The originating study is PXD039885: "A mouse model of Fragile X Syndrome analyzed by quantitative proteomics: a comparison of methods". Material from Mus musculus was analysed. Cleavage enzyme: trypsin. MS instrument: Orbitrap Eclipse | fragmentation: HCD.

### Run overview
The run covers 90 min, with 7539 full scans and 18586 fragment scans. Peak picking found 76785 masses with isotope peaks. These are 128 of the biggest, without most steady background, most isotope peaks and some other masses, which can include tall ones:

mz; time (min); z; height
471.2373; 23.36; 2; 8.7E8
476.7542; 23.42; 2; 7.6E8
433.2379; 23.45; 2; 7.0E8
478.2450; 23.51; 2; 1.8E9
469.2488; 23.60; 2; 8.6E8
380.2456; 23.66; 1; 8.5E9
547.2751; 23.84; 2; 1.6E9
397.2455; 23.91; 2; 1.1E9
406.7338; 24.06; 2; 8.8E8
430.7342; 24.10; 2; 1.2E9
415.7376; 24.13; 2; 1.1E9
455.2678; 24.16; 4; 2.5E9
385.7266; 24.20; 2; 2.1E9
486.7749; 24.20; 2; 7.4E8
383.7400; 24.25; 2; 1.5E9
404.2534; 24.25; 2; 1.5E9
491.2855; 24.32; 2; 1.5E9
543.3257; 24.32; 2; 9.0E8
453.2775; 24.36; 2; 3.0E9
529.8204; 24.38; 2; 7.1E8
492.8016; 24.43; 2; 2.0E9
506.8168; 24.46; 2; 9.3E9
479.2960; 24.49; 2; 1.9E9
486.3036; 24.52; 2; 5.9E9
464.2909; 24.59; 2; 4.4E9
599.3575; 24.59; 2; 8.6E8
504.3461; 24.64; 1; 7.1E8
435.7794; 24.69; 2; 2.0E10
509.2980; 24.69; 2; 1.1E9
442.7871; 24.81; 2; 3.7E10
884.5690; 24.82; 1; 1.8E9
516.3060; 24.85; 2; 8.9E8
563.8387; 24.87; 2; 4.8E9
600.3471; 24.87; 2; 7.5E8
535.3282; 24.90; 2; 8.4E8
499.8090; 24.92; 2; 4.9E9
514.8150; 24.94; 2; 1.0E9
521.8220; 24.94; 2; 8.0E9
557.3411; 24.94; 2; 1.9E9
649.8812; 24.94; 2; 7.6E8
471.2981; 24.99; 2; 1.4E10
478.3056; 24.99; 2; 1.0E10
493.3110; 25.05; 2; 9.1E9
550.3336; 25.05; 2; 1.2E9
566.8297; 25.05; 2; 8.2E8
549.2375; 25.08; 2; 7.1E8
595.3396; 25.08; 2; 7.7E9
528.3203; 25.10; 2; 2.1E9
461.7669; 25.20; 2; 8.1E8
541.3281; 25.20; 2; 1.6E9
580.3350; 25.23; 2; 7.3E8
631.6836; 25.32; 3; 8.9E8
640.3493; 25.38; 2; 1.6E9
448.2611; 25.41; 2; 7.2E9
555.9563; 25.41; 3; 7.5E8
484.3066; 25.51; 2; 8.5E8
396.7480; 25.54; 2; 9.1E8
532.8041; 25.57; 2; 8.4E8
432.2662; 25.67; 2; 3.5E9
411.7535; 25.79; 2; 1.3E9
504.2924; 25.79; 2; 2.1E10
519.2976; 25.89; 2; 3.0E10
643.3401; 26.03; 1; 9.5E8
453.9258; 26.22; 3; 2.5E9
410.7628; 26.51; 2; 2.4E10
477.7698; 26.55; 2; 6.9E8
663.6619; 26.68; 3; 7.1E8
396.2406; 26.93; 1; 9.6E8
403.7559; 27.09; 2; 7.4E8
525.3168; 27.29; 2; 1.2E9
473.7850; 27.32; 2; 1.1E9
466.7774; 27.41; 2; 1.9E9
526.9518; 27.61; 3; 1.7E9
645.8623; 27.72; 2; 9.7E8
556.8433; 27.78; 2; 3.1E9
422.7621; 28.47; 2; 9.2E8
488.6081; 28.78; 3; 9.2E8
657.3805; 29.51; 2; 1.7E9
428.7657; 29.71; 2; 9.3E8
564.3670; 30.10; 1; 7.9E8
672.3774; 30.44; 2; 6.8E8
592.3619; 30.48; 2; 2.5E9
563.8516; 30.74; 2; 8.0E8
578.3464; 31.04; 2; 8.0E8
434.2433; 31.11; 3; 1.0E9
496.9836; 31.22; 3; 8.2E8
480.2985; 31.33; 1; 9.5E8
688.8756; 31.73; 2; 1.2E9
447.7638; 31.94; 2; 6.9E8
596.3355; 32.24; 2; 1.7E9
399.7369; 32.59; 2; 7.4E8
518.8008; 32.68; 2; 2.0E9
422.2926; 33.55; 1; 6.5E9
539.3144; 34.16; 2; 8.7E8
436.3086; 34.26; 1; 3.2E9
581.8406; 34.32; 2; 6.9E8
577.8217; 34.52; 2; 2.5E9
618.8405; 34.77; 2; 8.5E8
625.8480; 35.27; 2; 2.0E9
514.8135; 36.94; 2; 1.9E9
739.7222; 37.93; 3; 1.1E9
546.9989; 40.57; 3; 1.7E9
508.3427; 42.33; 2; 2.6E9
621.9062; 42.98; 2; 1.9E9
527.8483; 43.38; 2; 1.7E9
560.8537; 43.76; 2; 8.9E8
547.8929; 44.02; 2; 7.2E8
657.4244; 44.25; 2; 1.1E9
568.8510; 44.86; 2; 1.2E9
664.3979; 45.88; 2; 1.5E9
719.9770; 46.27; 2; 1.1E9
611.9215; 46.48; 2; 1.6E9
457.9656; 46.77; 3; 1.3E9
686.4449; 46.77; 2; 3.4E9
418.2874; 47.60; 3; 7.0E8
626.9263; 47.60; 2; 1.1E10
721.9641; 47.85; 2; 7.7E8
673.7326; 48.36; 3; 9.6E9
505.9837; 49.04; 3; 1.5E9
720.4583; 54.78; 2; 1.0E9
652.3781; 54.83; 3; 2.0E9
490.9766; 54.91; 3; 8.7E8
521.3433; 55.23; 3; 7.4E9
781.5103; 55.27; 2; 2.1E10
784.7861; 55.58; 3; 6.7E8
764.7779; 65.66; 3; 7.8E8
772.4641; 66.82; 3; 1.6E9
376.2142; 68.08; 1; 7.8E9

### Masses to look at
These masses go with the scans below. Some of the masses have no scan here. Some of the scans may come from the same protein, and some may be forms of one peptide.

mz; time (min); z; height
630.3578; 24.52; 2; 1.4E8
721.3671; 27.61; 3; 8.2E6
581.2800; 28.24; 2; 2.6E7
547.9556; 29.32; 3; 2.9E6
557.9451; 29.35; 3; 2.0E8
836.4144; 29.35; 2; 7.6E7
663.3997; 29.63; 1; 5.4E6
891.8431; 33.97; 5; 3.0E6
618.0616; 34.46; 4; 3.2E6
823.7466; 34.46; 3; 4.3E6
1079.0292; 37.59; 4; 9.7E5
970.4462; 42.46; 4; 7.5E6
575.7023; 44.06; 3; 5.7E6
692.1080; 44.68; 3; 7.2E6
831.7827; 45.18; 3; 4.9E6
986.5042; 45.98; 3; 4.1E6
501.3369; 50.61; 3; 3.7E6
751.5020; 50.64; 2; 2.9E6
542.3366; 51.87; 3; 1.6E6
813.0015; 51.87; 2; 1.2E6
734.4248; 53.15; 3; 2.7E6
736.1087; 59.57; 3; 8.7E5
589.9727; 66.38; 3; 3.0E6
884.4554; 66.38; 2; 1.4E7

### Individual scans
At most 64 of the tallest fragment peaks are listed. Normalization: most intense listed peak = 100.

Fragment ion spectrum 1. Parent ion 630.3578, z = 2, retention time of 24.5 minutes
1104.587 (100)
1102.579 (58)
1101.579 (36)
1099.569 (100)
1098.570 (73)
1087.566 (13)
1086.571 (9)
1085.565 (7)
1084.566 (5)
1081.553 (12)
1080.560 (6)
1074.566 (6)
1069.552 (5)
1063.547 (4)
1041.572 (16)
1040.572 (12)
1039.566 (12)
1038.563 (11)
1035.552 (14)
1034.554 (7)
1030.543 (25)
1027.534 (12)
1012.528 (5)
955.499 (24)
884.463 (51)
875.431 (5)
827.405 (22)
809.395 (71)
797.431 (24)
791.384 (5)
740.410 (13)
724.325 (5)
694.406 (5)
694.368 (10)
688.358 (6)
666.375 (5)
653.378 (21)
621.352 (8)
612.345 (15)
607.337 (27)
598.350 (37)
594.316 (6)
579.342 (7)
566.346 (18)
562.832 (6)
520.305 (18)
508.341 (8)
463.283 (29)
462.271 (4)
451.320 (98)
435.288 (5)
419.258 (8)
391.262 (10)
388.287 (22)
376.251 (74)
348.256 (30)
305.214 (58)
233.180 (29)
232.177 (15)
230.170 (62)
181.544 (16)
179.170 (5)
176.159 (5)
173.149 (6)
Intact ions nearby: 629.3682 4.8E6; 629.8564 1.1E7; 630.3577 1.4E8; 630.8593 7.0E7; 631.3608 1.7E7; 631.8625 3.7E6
Peptide call: [+304.2071]-ASGSSDK[+304.2071]
Estimated confidence: high, 99%
Source protein: WD repeat-containing protein 7 (Wdr7, Q920I9)
Peak identities:
1104.587 (100) = none
1102.579 (58) = none
1101.579 (36) = none
1099.569 (100) = none
1098.570 (73) = none
1087.566 (13) = none
1086.571 (9) = none
1085.565 (7) = none
1084.566 (5) = none
1081.553 (12) = none
1080.560 (6) = none
1074.566 (6) = none
1069.552 (5) = none
1063.547 (4) = none
1041.572 (16) = none
1040.572 (12) = none
1039.566 (12) = none
1038.563 (11) = none
1035.552 (14) = none
1034.554 (7) = none
1030.543 (25) = none
1027.534 (12) = none
1012.528 (5) = none
955.499 (24) = none
884.463 (51) = y6+
875.431 (5) = none
827.405 (22) = none
809.395 (71) = b6+
797.431 (24) = y5+
791.384 (5) = b6-H2O+
740.410 (13) = y4+
724.325 (5) = none
694.406 (5) = none
694.368 (10) = b5+
688.358 (6) = none
666.375 (5) = a5+
653.378 (21) = y3+
621.352 (8) = parent-H2O++
612.345 (15) = none
607.337 (27) = b4+
598.350 (37) = none
594.316 (6) = none
579.342 (7) = a4+
566.346 (18) = y2+
562.832 (6) = none
520.305 (18) = b3+
508.341 (8) = none
463.283 (29) = b2+
462.271 (4) = none
451.320 (98) = y1+
435.288 (5) = a2+
419.258 (8) = none
391.262 (10) = none
388.287 (22) = none
376.251 (74) = b1+
348.256 (30) = a1+
305.214 (58) = whole tag
233.180 (29) = none
232.177 (15) = none
230.170 (62) = none
181.544 (16) = none
179.170 (5) = none
176.159 (5) = none
173.149 (6) = none

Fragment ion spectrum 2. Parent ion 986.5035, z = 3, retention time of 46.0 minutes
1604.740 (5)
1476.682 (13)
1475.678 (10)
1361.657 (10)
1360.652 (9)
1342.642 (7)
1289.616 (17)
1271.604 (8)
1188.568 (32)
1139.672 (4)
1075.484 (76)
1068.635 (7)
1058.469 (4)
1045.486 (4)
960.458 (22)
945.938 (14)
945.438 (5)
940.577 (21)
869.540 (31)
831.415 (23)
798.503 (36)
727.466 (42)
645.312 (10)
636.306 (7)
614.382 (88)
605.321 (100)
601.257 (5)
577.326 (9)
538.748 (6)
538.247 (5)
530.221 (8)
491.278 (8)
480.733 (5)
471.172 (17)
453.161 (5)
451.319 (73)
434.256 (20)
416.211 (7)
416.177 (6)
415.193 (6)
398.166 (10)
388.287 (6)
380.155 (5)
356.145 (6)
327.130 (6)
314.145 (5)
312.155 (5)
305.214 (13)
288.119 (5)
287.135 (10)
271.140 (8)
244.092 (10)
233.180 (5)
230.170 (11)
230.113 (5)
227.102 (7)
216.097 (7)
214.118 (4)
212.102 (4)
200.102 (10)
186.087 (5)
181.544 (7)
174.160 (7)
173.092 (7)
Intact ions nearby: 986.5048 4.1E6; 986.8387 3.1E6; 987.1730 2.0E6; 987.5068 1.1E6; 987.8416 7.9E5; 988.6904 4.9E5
Peptide call: [+304.2071]-EGNPEEDITADQTNAQAAALYK[+304.2071]
Estimated confidence: high, 99%
Source protein: Macrophage-capping protein (Capg, Q99LB4)
Peak identities:
1604.740 (5) = none
1476.682 (13) = b11+ isotope
1475.678 (10) = b11+
1361.657 (10) = b10+ isotope
1360.652 (9) = b10+
1342.642 (7) = b10-H2O+
1289.616 (17) = b9+
1271.604 (8) = b9-H2O+
1188.568 (32) = b8+
1139.672 (4) = y8+
1075.484 (76) = b7+
1068.635 (7) = y7+
1058.469 (4) = none
1045.486 (4) = none
960.458 (22) = b6+
945.938 (14) = none
945.438 (5) = none
940.577 (21) = y6+
869.540 (31) = y5+
831.415 (23) = b5+
798.503 (36) = y4+
727.466 (42) = y3+
645.312 (10) = none
636.306 (7) = none
614.382 (88) = y2+
605.321 (100) = b3+
601.257 (5) = none
577.326 (9) = a3+
538.748 (6) = none
538.247 (5) = none
530.221 (8) = none
491.278 (8) = b2+
480.733 (5) = none
471.172 (17) = int. PEED
453.161 (5) = none
451.319 (73) = y1+
434.256 (20) = b1+
416.211 (7) = none
416.177 (6) = int. TADQ
415.193 (6) = int. QTNA
398.166 (10) = int. GNPE
388.287 (6) = none
380.155 (5) = none
356.145 (6) = int. PEE
327.130 (6) = none
314.145 (5) = int. NAQ
312.155 (5) = none
305.214 (13) = whole tag
288.119 (5) = int. TAD
287.135 (10) = int. TNA
271.140 (8) = int. AQA
244.092 (10) = int. DQ
233.180 (5) = none
230.170 (11) = none
230.113 (5) = int. QT
227.102 (7) = int. PE
216.097 (7) = int. TN
214.118 (4) = int. AAA
212.102 (4) = int. NP
200.102 (10) = int. AQ
186.087 (5) = int. NA
181.544 (7) = none
174.160 (7) = none
173.092 (7) = int. TA

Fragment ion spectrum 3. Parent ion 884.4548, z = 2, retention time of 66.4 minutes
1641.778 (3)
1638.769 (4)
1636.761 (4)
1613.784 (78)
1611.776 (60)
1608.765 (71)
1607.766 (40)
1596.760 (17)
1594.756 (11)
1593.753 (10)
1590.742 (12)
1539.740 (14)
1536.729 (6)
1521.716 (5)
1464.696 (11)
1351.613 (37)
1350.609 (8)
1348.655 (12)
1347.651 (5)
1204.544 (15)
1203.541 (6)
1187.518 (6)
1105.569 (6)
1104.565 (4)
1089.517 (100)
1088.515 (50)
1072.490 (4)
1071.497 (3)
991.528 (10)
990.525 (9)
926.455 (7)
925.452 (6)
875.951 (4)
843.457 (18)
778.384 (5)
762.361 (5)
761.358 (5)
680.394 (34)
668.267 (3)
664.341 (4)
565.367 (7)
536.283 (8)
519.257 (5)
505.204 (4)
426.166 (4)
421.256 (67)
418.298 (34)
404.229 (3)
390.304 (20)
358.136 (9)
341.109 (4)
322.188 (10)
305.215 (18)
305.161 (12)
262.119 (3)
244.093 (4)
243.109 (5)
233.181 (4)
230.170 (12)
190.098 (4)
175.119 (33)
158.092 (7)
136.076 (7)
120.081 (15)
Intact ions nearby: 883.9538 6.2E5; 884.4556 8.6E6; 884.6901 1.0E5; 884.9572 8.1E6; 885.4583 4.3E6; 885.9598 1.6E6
Peptide call: [+304.2071]-LFDYFNQDVFR
Estimated confidence: high, 99%
Source protein: Inositol polyphosphate-5-phosphatase A (Inpp5a, Q7TNC9)
Peak identities:
1641.778 (3) = none
1638.769 (4) = none
1636.761 (4) = none
1613.784 (78) = none
1611.776 (60) = none
1608.765 (71) = none
1607.766 (40) = none
1596.760 (17) = none
1594.756 (11) = none
1593.753 (10) = none
1590.742 (12) = none
1539.740 (14) = none
1536.729 (6) = none
1521.716 (5) = none
1464.696 (11) = none
1351.613 (37) = none
1350.609 (8) = y10+
1348.655 (12) = none
1347.651 (5) = b8+
1204.544 (15) = none
1203.541 (6) = y9+
1187.518 (6) = none
1105.569 (6) = none
1104.565 (4) = b6+
1089.517 (100) = none
1088.515 (50) = y8+
1072.490 (4) = none
1071.497 (3) = y8-NH3+
991.528 (10) = b5+ isotope
990.525 (9) = b5+
926.455 (7) = none
925.452 (6) = y7+
875.951 (4) = none
843.457 (18) = b4+
778.384 (5) = y6+
762.361 (5) = none
761.358 (5) = y6-NH3+
680.394 (34) = b3+
668.267 (3) = none
664.341 (4) = y5+
565.367 (7) = b2+
536.283 (8) = y4+
519.257 (5) = y4-NH3+
505.204 (4) = int. FNQD
426.166 (4) = int. FDY
421.256 (67) = y3+
418.298 (34) = b1+
404.229 (3) = y3-NH3+
390.304 (20) = a1+
358.136 (9) = int. NQD
341.109 (4) = none
322.188 (10) = y2+
305.215 (18) = whole tag
305.161 (12) = y2-NH3+
262.119 (3) = none
244.093 (4) = none
243.109 (5) = none
233.181 (4) = none
230.170 (12) = none
190.098 (4) = none
175.119 (33) = y1+
158.092 (7) = y1-NH3+
136.076 (7) = immonium Y
120.081 (15) = immonium F

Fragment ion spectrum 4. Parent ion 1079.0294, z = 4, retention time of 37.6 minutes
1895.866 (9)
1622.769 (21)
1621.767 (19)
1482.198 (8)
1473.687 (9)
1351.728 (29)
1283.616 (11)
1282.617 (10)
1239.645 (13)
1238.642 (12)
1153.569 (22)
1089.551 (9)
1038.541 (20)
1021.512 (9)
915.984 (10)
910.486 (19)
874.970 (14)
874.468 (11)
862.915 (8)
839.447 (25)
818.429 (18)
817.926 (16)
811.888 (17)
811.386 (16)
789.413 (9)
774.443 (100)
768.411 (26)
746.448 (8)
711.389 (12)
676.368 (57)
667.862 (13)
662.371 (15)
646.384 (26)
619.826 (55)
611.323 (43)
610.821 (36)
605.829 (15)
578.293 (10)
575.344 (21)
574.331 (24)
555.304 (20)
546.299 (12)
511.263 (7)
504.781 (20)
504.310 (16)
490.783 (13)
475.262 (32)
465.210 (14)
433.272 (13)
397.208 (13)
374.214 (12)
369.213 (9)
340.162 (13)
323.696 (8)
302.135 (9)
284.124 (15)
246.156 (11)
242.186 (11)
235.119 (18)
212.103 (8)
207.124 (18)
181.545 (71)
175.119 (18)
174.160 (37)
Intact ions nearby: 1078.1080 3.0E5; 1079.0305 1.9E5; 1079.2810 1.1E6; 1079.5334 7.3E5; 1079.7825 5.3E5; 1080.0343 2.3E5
Peptide call: [+304.2071]-QAAAQPHTEIPEGITAEEAGIGDTPNQEDQAAGHVTQAR
Estimated confidence: high, 99%
Source protein: a variant or close relative of Microtubule-associated protein tau (Mapt, P10637)
Peak identities:
1895.866 (9) = none
1622.769 (21) = y15+ isotope
1621.767 (19) = y15+
1482.198 (8) = none
1473.687 (9) = none
1351.728 (29) = b10+
1283.616 (11) = y12+ isotope
1282.617 (10) = y12+
1239.645 (13) = b9+ isotope
1238.642 (12) = b9+
1153.569 (22) = y11+
1089.551 (9) = b18++
1038.541 (20) = y10+
1021.512 (9) = y10-NH3+
915.984 (10) = b15-H2O++
910.486 (19) = y9+
874.970 (14) = b14++ isotope
874.468 (11) = b14++
862.915 (8) = none
839.447 (25) = y8+
818.429 (18) = b13++ isotope
817.926 (16) = b13++
811.888 (17) = y15++ isotope
811.386 (16) = y15++
789.413 (9) = b12++
774.443 (100) = b5+
768.411 (26) = y7+
746.448 (8) = a5+
711.389 (12) = y6+
676.368 (57) = b10++
667.862 (13) = none
662.371 (15) = none
646.384 (26) = b4+
619.826 (55) = b9++
611.323 (43) = b9-H2O++ isotope
610.821 (36) = b9-H2O++
605.829 (15) = none
578.293 (10) = int. PHTEI
575.344 (21) = b3+
574.331 (24) = y5+
555.304 (20) = b8++
546.299 (12) = b8-H2O++
511.263 (7) = y10-NH3++
504.781 (20) = b7++
504.310 (16) = b2+
490.783 (13) = none
475.262 (32) = y4+
465.210 (14) = int. PHTE
433.272 (13) = b1+
397.208 (13) = int. IPEG
374.214 (12) = y3+
369.213 (9) = none
340.162 (13) = int. PNQ
323.696 (8) = none
302.135 (9) = int. TAE
284.124 (15) = int. PEG
246.156 (11) = y2+
242.186 (11) = none
235.119 (18) = int. PH
212.103 (8) = int. PN
207.124 (18) = int. PH-CO
181.545 (71) = none
175.119 (18) = y1+
174.160 (37) = none

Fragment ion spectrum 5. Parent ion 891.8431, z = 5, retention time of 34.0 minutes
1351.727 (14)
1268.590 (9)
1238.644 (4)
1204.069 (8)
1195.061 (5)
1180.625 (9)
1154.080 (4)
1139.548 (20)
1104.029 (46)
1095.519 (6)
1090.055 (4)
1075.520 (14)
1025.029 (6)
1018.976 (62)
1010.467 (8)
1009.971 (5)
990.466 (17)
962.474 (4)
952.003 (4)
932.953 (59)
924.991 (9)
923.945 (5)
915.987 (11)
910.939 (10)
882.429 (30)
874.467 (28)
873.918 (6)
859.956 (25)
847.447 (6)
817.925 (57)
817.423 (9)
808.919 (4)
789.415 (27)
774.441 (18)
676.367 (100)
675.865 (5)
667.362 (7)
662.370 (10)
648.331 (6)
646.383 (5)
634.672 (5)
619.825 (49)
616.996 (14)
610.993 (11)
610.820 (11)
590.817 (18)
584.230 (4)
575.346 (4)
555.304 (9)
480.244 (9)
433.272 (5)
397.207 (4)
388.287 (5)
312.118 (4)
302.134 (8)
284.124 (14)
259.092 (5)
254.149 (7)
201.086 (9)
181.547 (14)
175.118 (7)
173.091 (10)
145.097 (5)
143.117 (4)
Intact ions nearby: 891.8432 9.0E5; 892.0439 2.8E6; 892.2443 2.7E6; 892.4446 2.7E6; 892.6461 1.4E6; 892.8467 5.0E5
Peptide call: [+304.2071]-QAAAQPHTEIPEGITAEEAGIGDTPNQEDQAAGHVTQGRR
Estimated confidence: high, 99%
Source protein: Microtubule-associated protein tau (Mapt, P10637)
Peak identities:
1351.727 (14) = b10+
1268.590 (9) = y24++
1238.644 (4) = b9+
1204.069 (8) = y23++
1195.061 (5) = y23-H2O++
1180.625 (9) = y11+
1154.080 (4) = none
1139.548 (20) = y22++
1104.029 (46) = y21++
1095.519 (6) = y21-NH3++
1090.055 (4) = none
1075.520 (14) = y20++
1025.029 (6) = b17++
1018.976 (62) = y19++
1010.467 (8) = y19-NH3++
1009.971 (5) = y19-H2O++
990.466 (17) = y18++
962.474 (4) = none
952.003 (4) = b16-NH3++
932.953 (59) = y17++
924.991 (9) = b15++
923.945 (5) = y17-H2O++
915.987 (11) = b15-H2O++
910.939 (10) = none
882.429 (30) = y16++
874.467 (28) = b14++
873.918 (6) = y16-NH3++
859.956 (25) = none
847.447 (6) = none
817.925 (57) = b13++
817.423 (9) = none
808.919 (4) = b13-H2O++
789.415 (27) = b12++
774.441 (18) = b5+
676.367 (100) = b10++
675.865 (5) = none
667.362 (7) = b10-H2O++
662.370 (10) = none
648.331 (6) = y12++
646.383 (5) = b4+
634.672 (5) = none
619.825 (49) = b9++
616.996 (14) = none
610.993 (11) = none
610.820 (11) = b9-H2O++
590.817 (18) = y11++
584.230 (4) = int. PNQED
575.346 (4) = b3+
555.304 (9) = b8++
480.244 (9) = none
433.272 (5) = b1+
397.207 (4) = int. IPEG
388.287 (5) = none
312.118 (4) = none
302.134 (8) = int. TAE
284.124 (14) = int. PEG
259.092 (5) = int. EE
254.149 (7) = none
201.086 (9) = int. AE
181.547 (14) = none
175.118 (7) = y1+
173.091 (10) = int. TA
145.097 (5) = int. TA-CO
143.117 (4) = none

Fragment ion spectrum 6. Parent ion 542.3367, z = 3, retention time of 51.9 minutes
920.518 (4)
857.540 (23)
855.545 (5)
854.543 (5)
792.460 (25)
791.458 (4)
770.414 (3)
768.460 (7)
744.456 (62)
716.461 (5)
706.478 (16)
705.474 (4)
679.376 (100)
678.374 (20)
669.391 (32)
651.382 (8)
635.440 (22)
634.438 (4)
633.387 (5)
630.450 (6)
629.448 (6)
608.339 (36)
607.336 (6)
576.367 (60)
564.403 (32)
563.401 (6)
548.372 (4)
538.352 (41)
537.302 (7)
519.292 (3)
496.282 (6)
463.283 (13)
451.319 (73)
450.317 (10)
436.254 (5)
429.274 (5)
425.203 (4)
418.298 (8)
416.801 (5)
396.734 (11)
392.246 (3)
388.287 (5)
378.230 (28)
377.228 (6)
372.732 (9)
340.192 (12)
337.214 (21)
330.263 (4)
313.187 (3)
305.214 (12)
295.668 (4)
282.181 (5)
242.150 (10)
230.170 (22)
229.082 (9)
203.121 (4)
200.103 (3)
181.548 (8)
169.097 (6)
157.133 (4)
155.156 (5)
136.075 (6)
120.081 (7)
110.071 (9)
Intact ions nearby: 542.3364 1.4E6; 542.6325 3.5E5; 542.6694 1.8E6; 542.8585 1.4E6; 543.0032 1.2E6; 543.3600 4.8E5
Peptide call: [+304.2071]-SALPALVMSK[+304.2071]
Estimated confidence: high, 99%
Source protein: Large ribosomal subunit protein uL4 (Rpl4, Q9D8E6)
Peak identities:
920.518 (4) = none
857.540 (23) = b6+
855.545 (5) = none
854.543 (5) = none
792.460 (25) = none
791.458 (4) = none
770.414 (3) = none
768.460 (7) = y4+
744.456 (62) = b5+
716.461 (5) = a5+
706.478 (16) = none
705.474 (4) = none
679.376 (100) = none
678.374 (20) = none
669.391 (32) = y3+
651.382 (8) = y3-H2O+
635.440 (22) = none
634.438 (4) = none
633.387 (5) = none
630.450 (6) = none
629.448 (6) = none
608.339 (36) = none
607.336 (6) = none
576.367 (60) = b3+
564.403 (32) = none
563.401 (6) = none
548.372 (4) = a3+
538.352 (41) = y2+
537.302 (7) = none
519.292 (3) = none
496.282 (6) = none
463.283 (13) = b2+
451.319 (73) = y1+
450.317 (10) = none
436.254 (5) = none
429.274 (5) = none
425.203 (4) = none
418.298 (8) = none
416.801 (5) = none
396.734 (11) = none
392.246 (3) = b1+
388.287 (5) = none
378.230 (28) = none
377.228 (6) = none
372.732 (9) = none
340.192 (12) = none
337.214 (21) = none
330.263 (4) = none
313.187 (3) = none
305.214 (12) = whole tag
295.668 (4) = none
282.181 (5) = int. ALP
242.150 (10) = none
230.170 (22) = none
229.082 (9) = none
203.121 (4) = none
200.103 (3) = none
181.548 (8) = none
169.097 (6) = none
157.133 (4) = none
155.156 (5) = none
136.075 (6) = none
120.081 (7) = none
110.071 (9) = none

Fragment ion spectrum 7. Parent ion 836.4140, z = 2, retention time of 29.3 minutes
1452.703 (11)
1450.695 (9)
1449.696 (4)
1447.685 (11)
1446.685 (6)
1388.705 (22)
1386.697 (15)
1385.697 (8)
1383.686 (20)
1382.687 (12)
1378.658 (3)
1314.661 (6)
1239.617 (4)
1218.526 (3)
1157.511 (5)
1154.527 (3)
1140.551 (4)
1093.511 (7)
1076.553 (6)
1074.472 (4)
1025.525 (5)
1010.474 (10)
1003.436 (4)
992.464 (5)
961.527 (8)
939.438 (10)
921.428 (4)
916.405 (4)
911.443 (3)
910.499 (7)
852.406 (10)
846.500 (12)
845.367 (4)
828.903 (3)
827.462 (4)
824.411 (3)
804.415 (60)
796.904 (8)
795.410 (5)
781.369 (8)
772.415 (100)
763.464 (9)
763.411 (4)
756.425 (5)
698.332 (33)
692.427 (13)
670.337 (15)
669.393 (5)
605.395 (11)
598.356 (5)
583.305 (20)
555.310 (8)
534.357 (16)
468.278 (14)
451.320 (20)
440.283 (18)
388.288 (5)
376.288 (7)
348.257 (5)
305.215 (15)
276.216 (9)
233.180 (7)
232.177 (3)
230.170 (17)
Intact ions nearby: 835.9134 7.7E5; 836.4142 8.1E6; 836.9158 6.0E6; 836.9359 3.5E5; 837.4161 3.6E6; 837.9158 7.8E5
Peptide call: [+304.2071]-YDDM[+15.9949]ASAM[+15.9949]K[+304.2071]
Estimated confidence: high, 99%
Source protein: 14-3-3 protein eta (Ywhah, P68510)
Peak identities:
1452.703 (11) = none
1450.695 (9) = none
1449.696 (4) = none
1447.685 (11) = none
1446.685 (6) = none
1388.705 (22) = none
1386.697 (15) = none
1385.697 (8) = none
1383.686 (20) = none
1382.687 (12) = none
1378.658 (3) = none
1314.661 (6) = none
1239.617 (4) = none
1218.526 (3) = none
1157.511 (5) = b8-CH4SO+
1154.527 (3) = none
1140.551 (4) = y8-CH4SO+
1093.511 (7) = none
1076.553 (6) = none
1074.472 (4) = b7+
1025.525 (5) = y7-CH4SO+
1010.474 (10) = b7-CH4SO+
1003.436 (4) = b6+
992.464 (5) = none
961.527 (8) = none
939.438 (10) = b6-CH4SO+
921.428 (4) = none
916.405 (4) = b5+
911.443 (3) = none
910.499 (7) = y6-CH4SO+
852.406 (10) = b5-CH4SO+
846.500 (12) = none
845.367 (4) = b4+
828.903 (3) = none
827.462 (4) = y5+
824.411 (3) = none
804.415 (60) = parent-CH4SO++
796.904 (8) = none
795.410 (5) = none
781.369 (8) = b4-CH4SO+
772.415 (100) = none
763.464 (9) = y5-CH4SO+
763.411 (4) = none
756.425 (5) = y4+
698.332 (33) = b3+
692.427 (13) = y4-CH4SO+
670.337 (15) = a3+
669.393 (5) = y3+
605.395 (11) = y3-CH4SO+
598.356 (5) = y2+
583.305 (20) = b2+
555.310 (8) = a2+
534.357 (16) = y2-CH4SO+
468.278 (14) = b1+
451.320 (20) = y1+
440.283 (18) = a1+
388.288 (5) = none
376.288 (7) = none
348.257 (5) = none
305.215 (15) = whole tag
276.216 (9) = none
233.180 (7) = none
232.177 (3) = none
230.170 (17) = none

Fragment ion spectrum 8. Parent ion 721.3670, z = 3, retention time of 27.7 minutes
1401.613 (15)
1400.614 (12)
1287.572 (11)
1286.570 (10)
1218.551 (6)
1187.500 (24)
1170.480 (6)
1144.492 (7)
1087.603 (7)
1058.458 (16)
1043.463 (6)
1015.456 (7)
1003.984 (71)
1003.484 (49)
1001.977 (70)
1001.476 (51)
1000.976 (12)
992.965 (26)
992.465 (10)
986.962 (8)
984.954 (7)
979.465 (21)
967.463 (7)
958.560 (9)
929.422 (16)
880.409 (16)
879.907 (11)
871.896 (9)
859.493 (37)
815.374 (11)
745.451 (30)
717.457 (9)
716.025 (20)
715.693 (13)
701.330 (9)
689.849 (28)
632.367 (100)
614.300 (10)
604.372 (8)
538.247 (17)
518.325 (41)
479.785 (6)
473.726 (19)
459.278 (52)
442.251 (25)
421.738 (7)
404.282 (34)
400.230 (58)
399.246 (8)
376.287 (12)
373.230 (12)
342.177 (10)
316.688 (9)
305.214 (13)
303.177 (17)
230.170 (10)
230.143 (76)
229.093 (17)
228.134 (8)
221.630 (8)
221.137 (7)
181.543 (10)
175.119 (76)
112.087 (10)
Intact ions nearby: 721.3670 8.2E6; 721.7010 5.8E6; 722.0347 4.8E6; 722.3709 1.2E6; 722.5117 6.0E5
Peptide call: [+304.2071]-VNNLNVEENNSGDQRR
Estimated confidence: high, 99%
Source protein: Melanoma-associated antigen D1 (Maged1, Q9QYH6)
Peak identities:
1401.613 (15) = y12-NH3+ isotope
1400.614 (12) = y12-NH3+
1287.572 (11) = y11-NH3+ isotope
1286.570 (10) = y11-NH3+
1218.551 (6) = none
1187.500 (24) = y10-NH3+
1170.480 (6) = none
1144.492 (7) = none
1087.603 (7) = b7+
1058.458 (16) = y9-NH3+
1043.463 (6) = none
1015.456 (7) = none
1003.984 (71) = none
1003.484 (49) = none
1001.977 (70) = none
1001.476 (51) = none
1000.976 (12) = none
992.965 (26) = none
992.465 (10) = none
986.962 (8) = none
984.954 (7) = none
979.465 (21) = none
967.463 (7) = none
958.560 (9) = b6+
929.422 (16) = y8-NH3+
880.409 (16) = y15++ isotope
879.907 (11) = y15++
871.896 (9) = none
859.493 (37) = b5+
815.374 (11) = y7-NH3+
745.451 (30) = b4+
717.457 (9) = a4+
716.025 (20) = parent-NH3+++ isotope
715.693 (13) = parent-NH3+++
701.330 (9) = y6-NH3+
689.849 (28) = none
632.367 (100) = b3+
614.300 (10) = y5-NH3+
604.372 (8) = a3+
538.247 (17) = y9++
518.325 (41) = b2+
479.785 (6) = none
473.726 (19) = y8++
459.278 (52) = y3+
442.251 (25) = y3-NH3+
421.738 (7) = none
404.282 (34) = b1+
400.230 (58) = none
399.246 (8) = none
376.287 (12) = a1+
373.230 (12) = none
342.177 (10) = int. NNL
316.688 (9) = none
305.214 (13) = whole tag
303.177 (17) = none
230.170 (10) = none
230.143 (76) = y3++
229.093 (17) = int. NN
228.134 (8) = int. NL
221.630 (8) = y3-NH3++
221.137 (7) = none
181.543 (10) = none
175.119 (76) = y1+
112.087 (10) = immonium R-NH3

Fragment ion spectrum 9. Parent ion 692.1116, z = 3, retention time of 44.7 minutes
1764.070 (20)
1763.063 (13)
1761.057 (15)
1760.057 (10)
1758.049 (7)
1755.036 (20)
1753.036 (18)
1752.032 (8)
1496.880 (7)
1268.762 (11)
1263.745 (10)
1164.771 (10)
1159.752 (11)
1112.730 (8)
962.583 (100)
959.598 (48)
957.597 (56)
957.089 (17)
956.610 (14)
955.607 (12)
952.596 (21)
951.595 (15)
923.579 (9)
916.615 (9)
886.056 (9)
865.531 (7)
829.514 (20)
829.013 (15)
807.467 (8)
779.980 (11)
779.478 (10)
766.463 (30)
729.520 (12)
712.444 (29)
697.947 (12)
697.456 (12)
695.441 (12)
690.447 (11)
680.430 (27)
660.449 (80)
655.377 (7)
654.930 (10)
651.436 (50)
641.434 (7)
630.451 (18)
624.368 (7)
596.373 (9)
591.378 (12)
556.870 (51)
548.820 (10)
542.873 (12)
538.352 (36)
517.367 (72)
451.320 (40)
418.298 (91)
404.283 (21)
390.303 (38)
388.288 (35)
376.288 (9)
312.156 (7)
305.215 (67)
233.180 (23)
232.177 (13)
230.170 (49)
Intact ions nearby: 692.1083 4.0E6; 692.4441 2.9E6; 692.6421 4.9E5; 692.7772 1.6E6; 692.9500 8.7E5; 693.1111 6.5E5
Peptide call: [+304.2071]-IVYK[+304.2071]PVDLSK[+304.2071]
Estimated confidence: fairly high, 90%
Source protein: Microtubule-associated protein tau (Mapt, P10637)
Peak identities:
1764.070 (20) = none
1763.063 (13) = none
1761.057 (15) = none
1760.057 (10) = none
1758.049 (7) = none
1755.036 (20) = none
1753.036 (18) = none
1752.032 (8) = none
1496.880 (7) = none
1268.762 (11) = none
1263.745 (10) = none
1164.771 (10) = none
1159.752 (11) = none
1112.730 (8) = b4+
962.583 (100) = y6+
959.598 (48) = none
957.597 (56) = none
957.089 (17) = none
956.610 (14) = none
955.607 (12) = none
952.596 (21) = none
951.595 (15) = none
923.579 (9) = none
916.615 (9) = none
886.056 (9) = none
865.531 (7) = y5+
829.514 (20) = y9++ isotope
829.013 (15) = y9++
807.467 (8) = none
779.980 (11) = y8++ isotope
779.478 (10) = y8++
766.463 (30) = y4+
729.520 (12) = none
712.444 (29) = b7++
697.947 (12) = y7++
697.456 (12) = none
695.441 (12) = int. VYK[+304.2071]
690.447 (11) = none
680.430 (27) = b3+
660.449 (80) = none
655.377 (7) = none
654.930 (10) = b6++
651.436 (50) = y3+
641.434 (7) = none
630.451 (18) = none
624.368 (7) = none
596.373 (9) = int. YK[+304.2071]
591.378 (12) = none
556.870 (51) = b4++
548.820 (10) = none
542.873 (12) = none
538.352 (36) = y2+
517.367 (72) = b2+
451.320 (40) = y1+
418.298 (91) = b1+
404.283 (21) = none
390.303 (38) = a1+
388.288 (35) = none
376.288 (9) = none
312.156 (7) = int. PVD
305.215 (67) = whole tag
233.180 (23) = none
232.177 (13) = none
230.170 (49) = none

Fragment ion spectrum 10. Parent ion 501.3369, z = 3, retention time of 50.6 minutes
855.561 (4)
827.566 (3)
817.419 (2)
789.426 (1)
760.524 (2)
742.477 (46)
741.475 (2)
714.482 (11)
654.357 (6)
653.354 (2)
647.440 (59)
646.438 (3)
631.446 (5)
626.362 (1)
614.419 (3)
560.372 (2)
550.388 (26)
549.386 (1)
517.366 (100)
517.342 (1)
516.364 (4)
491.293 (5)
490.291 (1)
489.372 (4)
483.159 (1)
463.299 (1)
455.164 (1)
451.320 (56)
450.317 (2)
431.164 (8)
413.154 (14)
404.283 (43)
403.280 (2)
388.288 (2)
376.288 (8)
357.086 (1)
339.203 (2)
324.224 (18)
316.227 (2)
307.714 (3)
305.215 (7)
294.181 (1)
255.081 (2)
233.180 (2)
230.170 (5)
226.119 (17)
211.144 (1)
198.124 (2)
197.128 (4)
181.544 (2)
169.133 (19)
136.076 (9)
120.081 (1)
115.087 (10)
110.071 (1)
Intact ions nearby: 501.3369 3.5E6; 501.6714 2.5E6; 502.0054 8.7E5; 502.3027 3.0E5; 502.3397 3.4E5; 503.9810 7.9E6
Peptide call: [+304.2071]-VLPQIPVK[+304.2071]
Estimated confidence: high, 99%
Source protein: N-acetylglucosamine-6-phosphate deacetylase (Amdhd2, Q8JZV7)
Peak identities:
855.561 (4) = b5+
827.566 (3) = a5+
817.419 (2) = none
789.426 (1) = none
760.524 (2) = y4+
742.477 (46) = b4+
741.475 (2) = none
714.482 (11) = a4+
654.357 (6) = none
653.354 (2) = none
647.440 (59) = y3+
646.438 (3) = none
631.446 (5) = none
626.362 (1) = none
614.419 (3) = b3+
560.372 (2) = none
550.388 (26) = y2+
549.386 (1) = none
517.366 (100) = b2+
517.342 (1) = none
516.364 (4) = none
491.293 (5) = none
490.291 (1) = none
489.372 (4) = a2+
483.159 (1) = none
463.299 (1) = none
455.164 (1) = none
451.320 (56) = y1+
450.317 (2) = none
431.164 (8) = none
413.154 (14) = none
404.283 (43) = b1+
403.280 (2) = none
388.288 (2) = none
376.288 (8) = a1+
357.086 (1) = none
339.203 (2) = int. LPQ
324.224 (18) = y3++
316.227 (2) = none
307.714 (3) = none
305.215 (7) = whole tag
294.181 (1) = none
255.081 (2) = none
233.180 (2) = none
230.170 (5) = none
226.119 (17) = int. PQ
211.144 (1) = int. LP
198.124 (2) = int. PQ-CO
197.128 (4) = int. PV
181.544 (2) = none
169.133 (19) = int. PV-CO
136.076 (9) = none
120.081 (1) = none
115.087 (10) = none
110.071 (1) = none

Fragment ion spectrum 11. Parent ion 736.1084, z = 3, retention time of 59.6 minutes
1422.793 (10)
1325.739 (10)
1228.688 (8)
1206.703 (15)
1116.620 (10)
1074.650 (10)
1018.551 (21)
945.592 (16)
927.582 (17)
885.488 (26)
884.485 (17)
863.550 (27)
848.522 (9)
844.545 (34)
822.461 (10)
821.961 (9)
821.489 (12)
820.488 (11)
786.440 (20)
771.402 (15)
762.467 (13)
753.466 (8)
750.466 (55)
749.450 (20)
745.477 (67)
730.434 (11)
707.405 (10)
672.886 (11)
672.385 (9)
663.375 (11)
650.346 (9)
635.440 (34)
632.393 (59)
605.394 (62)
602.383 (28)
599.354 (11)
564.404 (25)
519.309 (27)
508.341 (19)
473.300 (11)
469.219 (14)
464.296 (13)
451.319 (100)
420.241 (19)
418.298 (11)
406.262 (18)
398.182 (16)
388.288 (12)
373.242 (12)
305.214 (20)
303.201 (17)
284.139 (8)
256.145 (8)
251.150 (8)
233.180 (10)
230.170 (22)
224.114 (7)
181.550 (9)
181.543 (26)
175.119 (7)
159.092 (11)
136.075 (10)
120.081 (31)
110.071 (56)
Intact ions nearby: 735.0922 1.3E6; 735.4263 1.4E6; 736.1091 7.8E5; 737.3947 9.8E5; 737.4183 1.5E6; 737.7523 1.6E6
Peptide call: [+304.2071]-DVLLVTFNHLDAIK[+304.2071]
Estimated confidence: high, 99%
Source protein: Protein OSCP1 (Oscp1, Q8BHW2)
Peak identities:
1422.793 (10) = none
1325.739 (10) = none
1228.688 (8) = none
1206.703 (15) = b8+
1116.620 (10) = none
1074.650 (10) = b7-H2O+
1018.551 (21) = none
945.592 (16) = b6+
927.582 (17) = b6-H2O+
885.488 (26) = none
884.485 (17) = none
863.550 (27) = y5+
848.522 (9) = none
844.545 (34) = b5+
822.461 (10) = b12++ isotope
821.961 (9) = b12++
821.489 (12) = none
820.488 (11) = none
786.440 (20) = b11++
771.402 (15) = none
762.467 (13) = none
753.466 (8) = none
750.466 (55) = y4+
749.450 (20) = none
745.477 (67) = b4+
730.434 (11) = parent-NH3+++
707.405 (10) = none
672.886 (11) = y9-H2O++
672.385 (9) = b9++
663.375 (11) = b9-H2O++
650.346 (9) = none
635.440 (34) = y3+
632.393 (59) = b3+
605.394 (62) = none
602.383 (28) = none
599.354 (11) = none
564.404 (25) = y2+
519.309 (27) = b2+
508.341 (19) = none
473.300 (11) = none
469.219 (14) = none
464.296 (13) = none
451.319 (100) = y1+
420.241 (19) = b1+
418.298 (11) = none
406.262 (18) = none
398.182 (16) = none
388.288 (12) = none
373.242 (12) = none
305.214 (20) = whole tag
303.201 (17) = none
284.139 (8) = none
256.145 (8) = none
251.150 (8) = int. HL
233.180 (10) = none
230.170 (22) = none
224.114 (7) = none
181.550 (9) = none
181.543 (26) = none
175.119 (7) = none
159.092 (11) = none
136.075 (10) = none
120.081 (31) = immonium F
110.071 (56) = immonium H

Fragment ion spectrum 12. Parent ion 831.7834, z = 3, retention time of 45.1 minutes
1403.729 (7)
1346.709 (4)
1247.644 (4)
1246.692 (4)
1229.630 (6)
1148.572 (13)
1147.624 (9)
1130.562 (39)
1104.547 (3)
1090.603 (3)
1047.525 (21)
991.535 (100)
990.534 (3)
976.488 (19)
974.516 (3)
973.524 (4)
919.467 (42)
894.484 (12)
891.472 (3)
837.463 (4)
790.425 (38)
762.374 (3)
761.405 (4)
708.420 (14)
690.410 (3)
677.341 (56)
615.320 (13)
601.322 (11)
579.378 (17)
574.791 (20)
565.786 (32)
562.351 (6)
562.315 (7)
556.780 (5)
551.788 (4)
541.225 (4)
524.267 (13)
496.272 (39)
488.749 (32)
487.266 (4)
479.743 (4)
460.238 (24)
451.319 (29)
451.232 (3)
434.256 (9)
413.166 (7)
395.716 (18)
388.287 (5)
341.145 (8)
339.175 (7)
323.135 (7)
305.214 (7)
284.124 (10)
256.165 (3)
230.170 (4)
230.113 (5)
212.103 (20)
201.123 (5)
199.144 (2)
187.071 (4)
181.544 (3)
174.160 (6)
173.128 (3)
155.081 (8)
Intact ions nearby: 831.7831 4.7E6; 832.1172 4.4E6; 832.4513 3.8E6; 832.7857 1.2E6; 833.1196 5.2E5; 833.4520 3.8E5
Peptide call: [+304.2071]-EQDLEGATVVGVPGEEQK[+304.2071]
Estimated confidence: high, 99%
Source protein: Microtubule-associated protein tau (Mapt, P10637)
Peak identities:
1403.729 (7) = b11+
1346.709 (4) = b10+
1247.644 (4) = b9+
1246.692 (4) = y9+
1229.630 (6) = b9-H2O+
1148.572 (13) = b8+
1147.624 (9) = y8+
1130.562 (39) = b8-H2O+
1104.547 (3) = none
1090.603 (3) = y7+
1047.525 (21) = b7+
991.535 (100) = y6+
990.534 (3) = none
976.488 (19) = b6+
974.516 (3) = y6-NH3+
973.524 (4) = y6-H2O+
919.467 (42) = b5+
894.484 (12) = y5+
891.472 (3) = a5+
837.463 (4) = y4+
790.425 (38) = b4+
762.374 (3) = none
761.405 (4) = none
708.420 (14) = y3+
690.410 (3) = y3-H2O+
677.341 (56) = b3+
615.320 (13) = none
601.322 (11) = none
579.378 (17) = y2+
574.791 (20) = none
565.786 (32) = none
562.351 (6) = y2-NH3+
562.315 (7) = b2+
556.780 (5) = none
551.788 (4) = none
541.225 (4) = int. PGEEQ
524.267 (13) = none
496.272 (39) = y6++
488.749 (32) = none
487.266 (4) = y6-H2O++
479.743 (4) = none
460.238 (24) = none
451.319 (29) = y1+
451.232 (3) = none
434.256 (9) = b1+
413.166 (7) = int. PGEE
395.716 (18) = none
388.287 (5) = none
341.145 (8) = none
339.175 (7) = none
323.135 (7) = none
305.214 (7) = whole tag
284.124 (10) = int. PGE
256.165 (3) = int. VVG
230.170 (4) = none
230.113 (5) = int. GAT
212.103 (20) = int. GAT-H2O
201.123 (5) = int. TV
199.144 (2) = int. VV
187.071 (4) = int. EG
181.544 (3) = none
174.160 (6) = none
173.128 (3) = int. TV-CO
155.081 (8) = int. PG

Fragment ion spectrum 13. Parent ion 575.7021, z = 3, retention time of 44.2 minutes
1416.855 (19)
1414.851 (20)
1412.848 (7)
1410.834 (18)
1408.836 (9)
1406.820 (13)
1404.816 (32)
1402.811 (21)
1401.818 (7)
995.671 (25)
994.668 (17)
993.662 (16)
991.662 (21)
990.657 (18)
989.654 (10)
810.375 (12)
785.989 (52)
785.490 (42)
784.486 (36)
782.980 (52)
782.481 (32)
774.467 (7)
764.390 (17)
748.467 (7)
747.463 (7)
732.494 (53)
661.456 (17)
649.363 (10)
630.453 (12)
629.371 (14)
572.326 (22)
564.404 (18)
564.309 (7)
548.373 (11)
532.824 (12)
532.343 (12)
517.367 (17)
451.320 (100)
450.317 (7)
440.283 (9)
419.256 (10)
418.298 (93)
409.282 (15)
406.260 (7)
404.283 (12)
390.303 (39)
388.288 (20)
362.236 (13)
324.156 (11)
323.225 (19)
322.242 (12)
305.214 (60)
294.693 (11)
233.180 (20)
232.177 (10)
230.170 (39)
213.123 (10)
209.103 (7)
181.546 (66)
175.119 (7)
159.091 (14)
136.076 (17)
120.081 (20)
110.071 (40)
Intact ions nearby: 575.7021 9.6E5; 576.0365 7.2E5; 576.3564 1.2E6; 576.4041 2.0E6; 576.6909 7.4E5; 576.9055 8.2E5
Peptide call: [+304.2071]-LVLYDRPLK[+304.2071]
Estimated confidence: fairly high, 95%
Source protein: RNA-binding protein 15 (Rbm15, Q0VBL3)
Peak identities:
1416.855 (19) = none
1414.851 (20) = none
1412.848 (7) = none
1410.834 (18) = none
1408.836 (9) = none
1406.820 (13) = none
1404.816 (32) = none
1402.811 (21) = none
1401.818 (7) = none
995.671 (25) = none
994.668 (17) = none
993.662 (16) = none
991.662 (21) = none
990.657 (18) = none
989.654 (10) = none
810.375 (12) = none
785.989 (52) = none
785.490 (42) = none
784.486 (36) = none
782.980 (52) = none
782.481 (32) = none
774.467 (7) = none
764.390 (17) = none
748.467 (7) = none
747.463 (7) = none
732.494 (53) = none
661.456 (17) = y3+
649.363 (10) = none
630.453 (12) = b3+
629.371 (14) = none
572.326 (22) = none
564.404 (18) = y2+
564.309 (7) = none
548.373 (11) = none
532.824 (12) = b6++
532.343 (12) = none
517.367 (17) = b2+
451.320 (100) = y1+
450.317 (7) = none
440.283 (9) = none
419.256 (10) = none
418.298 (93) = b1+
409.282 (15) = y4++
406.260 (7) = none
404.283 (12) = none
390.303 (39) = a1+
388.288 (20) = none
362.236 (13) = none
324.156 (11) = none
323.225 (19) = none
322.242 (12) = none
305.214 (60) = whole tag
294.693 (11) = none
233.180 (20) = none
232.177 (10) = none
230.170 (39) = none
213.123 (10) = none
209.103 (7) = none
181.546 (66) = none
175.119 (7) = none
159.091 (14) = none
136.076 (17) = immonium Y
120.081 (20) = none
110.071 (40) = none

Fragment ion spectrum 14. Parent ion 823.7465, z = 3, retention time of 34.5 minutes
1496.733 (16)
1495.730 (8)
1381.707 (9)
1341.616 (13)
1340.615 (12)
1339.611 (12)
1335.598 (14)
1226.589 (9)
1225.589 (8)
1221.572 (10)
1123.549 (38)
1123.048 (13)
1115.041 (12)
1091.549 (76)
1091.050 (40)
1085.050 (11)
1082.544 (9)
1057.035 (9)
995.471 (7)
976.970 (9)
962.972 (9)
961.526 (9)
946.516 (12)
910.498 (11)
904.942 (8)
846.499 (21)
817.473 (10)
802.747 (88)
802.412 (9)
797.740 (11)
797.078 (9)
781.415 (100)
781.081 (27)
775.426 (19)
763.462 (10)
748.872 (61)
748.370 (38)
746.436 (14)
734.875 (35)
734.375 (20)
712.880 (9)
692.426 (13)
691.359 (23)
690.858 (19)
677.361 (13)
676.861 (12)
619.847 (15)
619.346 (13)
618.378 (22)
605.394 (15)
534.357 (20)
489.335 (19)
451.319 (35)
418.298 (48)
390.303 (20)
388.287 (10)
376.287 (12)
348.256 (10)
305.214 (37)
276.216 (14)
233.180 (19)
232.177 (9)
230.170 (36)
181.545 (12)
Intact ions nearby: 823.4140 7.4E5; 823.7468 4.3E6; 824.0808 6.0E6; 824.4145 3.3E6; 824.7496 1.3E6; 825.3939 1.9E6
Peptide call: [+304.2071]-LAEQAERYDDM[+15.9949]ASAM[+15.9949]K[+304.2071]
Estimated confidence: high, 99%
Source protein: 14-3-3 protein eta (Ywhah, P68510)
Peak identities:
1496.733 (16) = none
1495.730 (8) = b10+
1381.707 (9) = none
1341.616 (13) = none
1340.615 (12) = none
1339.611 (12) = none
1335.598 (14) = none
1226.589 (9) = none
1225.589 (8) = none
1221.572 (10) = none
1123.549 (38) = none
1123.048 (13) = none
1115.041 (12) = none
1091.549 (76) = none
1091.050 (40) = none
1085.050 (11) = none
1082.544 (9) = none
1057.035 (9) = none
995.471 (7) = none
976.970 (9) = none
962.972 (9) = none
961.526 (9) = none
946.516 (12) = b6+
910.498 (11) = y6-CH4SO+
904.942 (8) = none
846.499 (21) = none
817.473 (10) = b5+
802.747 (88) = none
802.412 (9) = parent-CH4SO+++
797.740 (11) = none
797.078 (9) = none
781.415 (100) = none
781.081 (27) = none
775.426 (19) = none
763.462 (10) = y5-CH4SO+
748.872 (61) = b10++ isotope
748.370 (38) = b10++
746.436 (14) = b4+
734.875 (35) = none
734.375 (20) = none
712.880 (9) = none
692.426 (13) = y4-CH4SO+
691.359 (23) = b9++ isotope
690.858 (19) = b9++
677.361 (13) = none
676.861 (12) = none
619.847 (15) = none
619.346 (13) = none
618.378 (22) = b3+
605.394 (15) = y3-CH4SO+
534.357 (20) = y2-CH4SO+
489.335 (19) = b2+
451.319 (35) = y1+
418.298 (48) = b1+
390.303 (20) = a1+
388.287 (10) = none
376.287 (12) = none
348.256 (10) = none
305.214 (37) = whole tag
276.216 (14) = none
233.180 (19) = none
232.177 (9) = none
230.170 (36) = none
181.545 (12) = none

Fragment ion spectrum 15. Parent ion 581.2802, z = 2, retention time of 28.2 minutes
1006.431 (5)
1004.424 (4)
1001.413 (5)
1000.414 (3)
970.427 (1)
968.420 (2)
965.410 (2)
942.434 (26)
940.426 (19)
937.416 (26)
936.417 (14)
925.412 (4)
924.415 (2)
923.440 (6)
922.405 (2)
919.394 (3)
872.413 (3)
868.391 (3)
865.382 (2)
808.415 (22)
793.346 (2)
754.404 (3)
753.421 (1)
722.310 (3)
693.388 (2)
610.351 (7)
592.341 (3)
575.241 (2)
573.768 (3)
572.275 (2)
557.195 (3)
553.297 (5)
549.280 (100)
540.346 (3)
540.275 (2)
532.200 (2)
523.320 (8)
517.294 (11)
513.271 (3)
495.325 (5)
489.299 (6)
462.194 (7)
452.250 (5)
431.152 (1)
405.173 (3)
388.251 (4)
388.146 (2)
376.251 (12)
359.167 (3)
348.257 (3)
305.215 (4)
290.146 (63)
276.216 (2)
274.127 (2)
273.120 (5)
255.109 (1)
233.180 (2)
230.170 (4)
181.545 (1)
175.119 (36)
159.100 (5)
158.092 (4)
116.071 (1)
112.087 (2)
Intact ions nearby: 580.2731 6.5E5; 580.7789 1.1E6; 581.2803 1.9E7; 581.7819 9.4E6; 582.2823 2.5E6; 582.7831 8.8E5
Peptide call: [+304.2071]-AFSM[+15.9949]DDR
Estimated confidence: high, 99%
Source protein: Toll-interacting protein (Tollip, Q9QZ06)
Peak identities:
1006.431 (5) = none
1004.424 (4) = none
1001.413 (5) = none
1000.414 (3) = none
970.427 (1) = none
968.420 (2) = none
965.410 (2) = none
942.434 (26) = none
940.426 (19) = none
937.416 (26) = none
936.417 (14) = none
925.412 (4) = none
924.415 (2) = none
923.440 (6) = b6-CH4SO+
922.405 (2) = none
919.394 (3) = none
872.413 (3) = b5+
868.391 (3) = none
865.382 (2) = none
808.415 (22) = b5-CH4SO+
793.346 (2) = none
754.404 (3) = none
753.421 (1) = none
722.310 (3) = y6-CH4SO+
693.388 (2) = b4-CH4SO+
610.351 (7) = b3+
592.341 (3) = b3-H2O+
575.241 (2) = y5-CH4SO+
573.768 (3) = none
572.275 (2) = parent-H2O++
557.195 (3) = none
553.297 (5) = none
549.280 (100) = parent-CH4SO++
540.346 (3) = none
540.275 (2) = none
532.200 (2) = none
523.320 (8) = b2+
517.294 (11) = none
513.271 (3) = none
495.325 (5) = a2+
489.299 (6) = none
462.194 (7) = none
452.250 (5) = none
431.152 (1) = none
405.173 (3) = y3+
388.251 (4) = none
388.146 (2) = y3-NH3+
376.251 (12) = b1+
359.167 (3) = none
348.257 (3) = a1+
305.215 (4) = whole tag
290.146 (63) = y2+
276.216 (2) = none
274.127 (2) = none
273.120 (5) = y2-NH3+
255.109 (1) = none
233.180 (2) = none
230.170 (4) = none
181.545 (1) = none
175.119 (36) = y1+
159.100 (5) = none
158.092 (4) = y1-NH3+
116.071 (1) = none
112.087 (2) = immonium R-NH3

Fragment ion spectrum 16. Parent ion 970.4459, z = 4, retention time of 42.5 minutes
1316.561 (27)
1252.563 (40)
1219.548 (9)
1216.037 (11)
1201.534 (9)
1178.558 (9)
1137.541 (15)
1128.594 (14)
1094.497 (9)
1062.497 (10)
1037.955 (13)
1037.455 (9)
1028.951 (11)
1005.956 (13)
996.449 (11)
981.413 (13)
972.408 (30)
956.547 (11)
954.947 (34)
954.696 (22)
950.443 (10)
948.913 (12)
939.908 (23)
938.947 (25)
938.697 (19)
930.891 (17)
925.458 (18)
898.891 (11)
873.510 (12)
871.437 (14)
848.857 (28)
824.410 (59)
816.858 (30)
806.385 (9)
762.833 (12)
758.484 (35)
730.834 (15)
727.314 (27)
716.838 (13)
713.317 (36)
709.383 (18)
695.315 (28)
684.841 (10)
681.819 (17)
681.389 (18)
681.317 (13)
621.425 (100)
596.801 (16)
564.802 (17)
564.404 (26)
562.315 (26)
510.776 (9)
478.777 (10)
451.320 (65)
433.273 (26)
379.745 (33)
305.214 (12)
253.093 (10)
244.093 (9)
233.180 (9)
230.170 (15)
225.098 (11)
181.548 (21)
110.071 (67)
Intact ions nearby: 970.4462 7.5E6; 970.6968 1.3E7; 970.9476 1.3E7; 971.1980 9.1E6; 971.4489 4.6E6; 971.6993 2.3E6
Peptide call: [+304.2071]-QEFDTM[+15.9949]EDHAGDYTLLQDQEGDM[+15.9949]DHGLK[+304.2071]
Estimated confidence: high, 99%
Source protein: Microtubule-associated protein tau (Mapt, P10637)
Peak identities:
1316.561 (27) = b8+
1252.563 (40) = b8-CH4SO+
1219.548 (9) = none
1216.037 (11) = none
1201.534 (9) = b7+
1178.558 (9) = none
1137.541 (15) = b7-CH4SO+
1128.594 (14) = y8-CH4SO+
1094.497 (9) = none
1062.497 (10) = none
1037.955 (13) = b15++ isotope
1037.455 (9) = b15++
1028.951 (11) = none
1005.956 (13) = none
996.449 (11) = none
981.413 (13) = none
972.408 (30) = b14-NH3++
956.547 (11) = y6-CH4SO+
954.947 (34) = none
954.696 (22) = none
950.443 (10) = none
948.913 (12) = none
939.908 (23) = none
938.947 (25) = none
938.697 (19) = none
930.891 (17) = none
925.458 (18) = b5+
898.891 (11) = none
873.510 (12) = y5+
871.437 (14) = none
848.857 (28) = b12++
824.410 (59) = b4+
816.858 (30) = none
806.385 (9) = none
762.833 (12) = b10++
758.484 (35) = y4+
730.834 (15) = none
727.314 (27) = b9++
716.838 (13) = y10-NH3++
713.317 (36) = none
709.383 (18) = b3+
695.315 (28) = none
684.841 (10) = none
681.819 (17) = none
681.389 (18) = a3+
681.317 (13) = none
621.425 (100) = y3+
596.801 (16) = y8++
564.802 (17) = y8-CH4SO++
564.404 (26) = y2+
562.315 (26) = b2+
510.776 (9) = y6++
478.777 (10) = y6-CH4SO++
451.320 (65) = y1+
433.273 (26) = b1+
379.745 (33) = y4++
305.214 (12) = whole tag
253.093 (10) = int. DH
244.093 (9) = int. QD
233.180 (9) = none
230.170 (15) = none
225.098 (11) = int. DH-CO
181.548 (21) = none
110.071 (67) = immonium H

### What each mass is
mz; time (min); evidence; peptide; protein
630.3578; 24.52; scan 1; [+304.2071]-ASGSSDK[+304.2071]; Wdr7
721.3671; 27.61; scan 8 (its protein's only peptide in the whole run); [+304.2071]-VNNLNVEENNSGDQRR; Maged1 (rests on one peptide)
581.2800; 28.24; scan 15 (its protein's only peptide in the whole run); [+304.2071]-AFSM[+15.9949]DDR; Tollip (rests on one peptide)
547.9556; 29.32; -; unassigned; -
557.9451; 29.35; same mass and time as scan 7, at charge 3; [+304.2071]-YDDM[+15.9949]ASAM[+15.9949]K[+304.2071]; Ywhah
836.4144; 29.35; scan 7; [+304.2071]-YDDM[+15.9949]ASAM[+15.9949]K[+304.2071]; Ywhah
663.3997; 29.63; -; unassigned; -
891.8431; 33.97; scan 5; [+304.2071]-QAAAQPHTEIPEGITAEEAGIGDTPNQEDQAAGHVTQGRR; Mapt
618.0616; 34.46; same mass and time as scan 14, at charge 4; [+304.2071]-LAEQAERYDDM[+15.9949]ASAM[+15.9949]K[+304.2071]; Ywhah
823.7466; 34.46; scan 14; [+304.2071]-LAEQAERYDDM[+15.9949]ASAM[+15.9949]K[+304.2071]; Ywhah
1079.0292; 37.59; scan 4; [+304.2071]-QAAAQPHTEIPEGITAEEAGIGDTPNQEDQAAGHVTQAR; a variant or close relative of Mapt
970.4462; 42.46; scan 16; [+304.2071]-QEFDTM[+15.9949]EDHAGDYTLLQDQEGDM[+15.9949]DHGLK[+304.2071]; Mapt
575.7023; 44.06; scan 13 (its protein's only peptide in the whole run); [+304.2071]-LVLYDRPLK[+304.2071]; Rbm15 (rests on one peptide)
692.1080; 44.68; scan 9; [+304.2071]-IVYK[+304.2071]PVDLSK[+304.2071]; Mapt
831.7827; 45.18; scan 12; [+304.2071]-EQDLEGATVVGVPGEEQK[+304.2071]; Mapt
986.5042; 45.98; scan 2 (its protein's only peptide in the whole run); [+304.2071]-EGNPEEDITADQTNAQAAALYK[+304.2071]; Capg (rests on one peptide)
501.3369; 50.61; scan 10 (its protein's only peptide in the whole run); [+304.2071]-VLPQIPVK[+304.2071]; Amdhd2 (rests on one peptide)
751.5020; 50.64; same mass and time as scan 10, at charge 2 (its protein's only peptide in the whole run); [+304.2071]-VLPQIPVK[+304.2071]; Amdhd2 (rests on one peptide)
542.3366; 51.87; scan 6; [+304.2071]-SALPALVMSK[+304.2071]; Rpl4
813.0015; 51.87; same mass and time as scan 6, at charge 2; [+304.2071]-SALPALVMSK[+304.2071]; Rpl4
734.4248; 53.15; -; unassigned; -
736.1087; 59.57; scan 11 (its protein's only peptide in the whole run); [+304.2071]-DVLLVTFNHLDAIK[+304.2071]; Oscp1 (rests on one peptide)
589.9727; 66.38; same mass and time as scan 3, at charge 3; [+304.2071]-LFDYFNQDVFR; Inpp5a
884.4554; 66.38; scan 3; [+304.2071]-LFDYFNQDVFR; Inpp5a

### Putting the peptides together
- Scans 4, 5, 9, 12 and 16: 5 peptides of Microtubule-associated protein tau (Mapt, P10637) or of its close relatives.
- Scans 7 and 14: 2 peptides of 14-3-3 protein eta (Ywhah, P68510). These scans cover residues 13-28 of its 246 residues.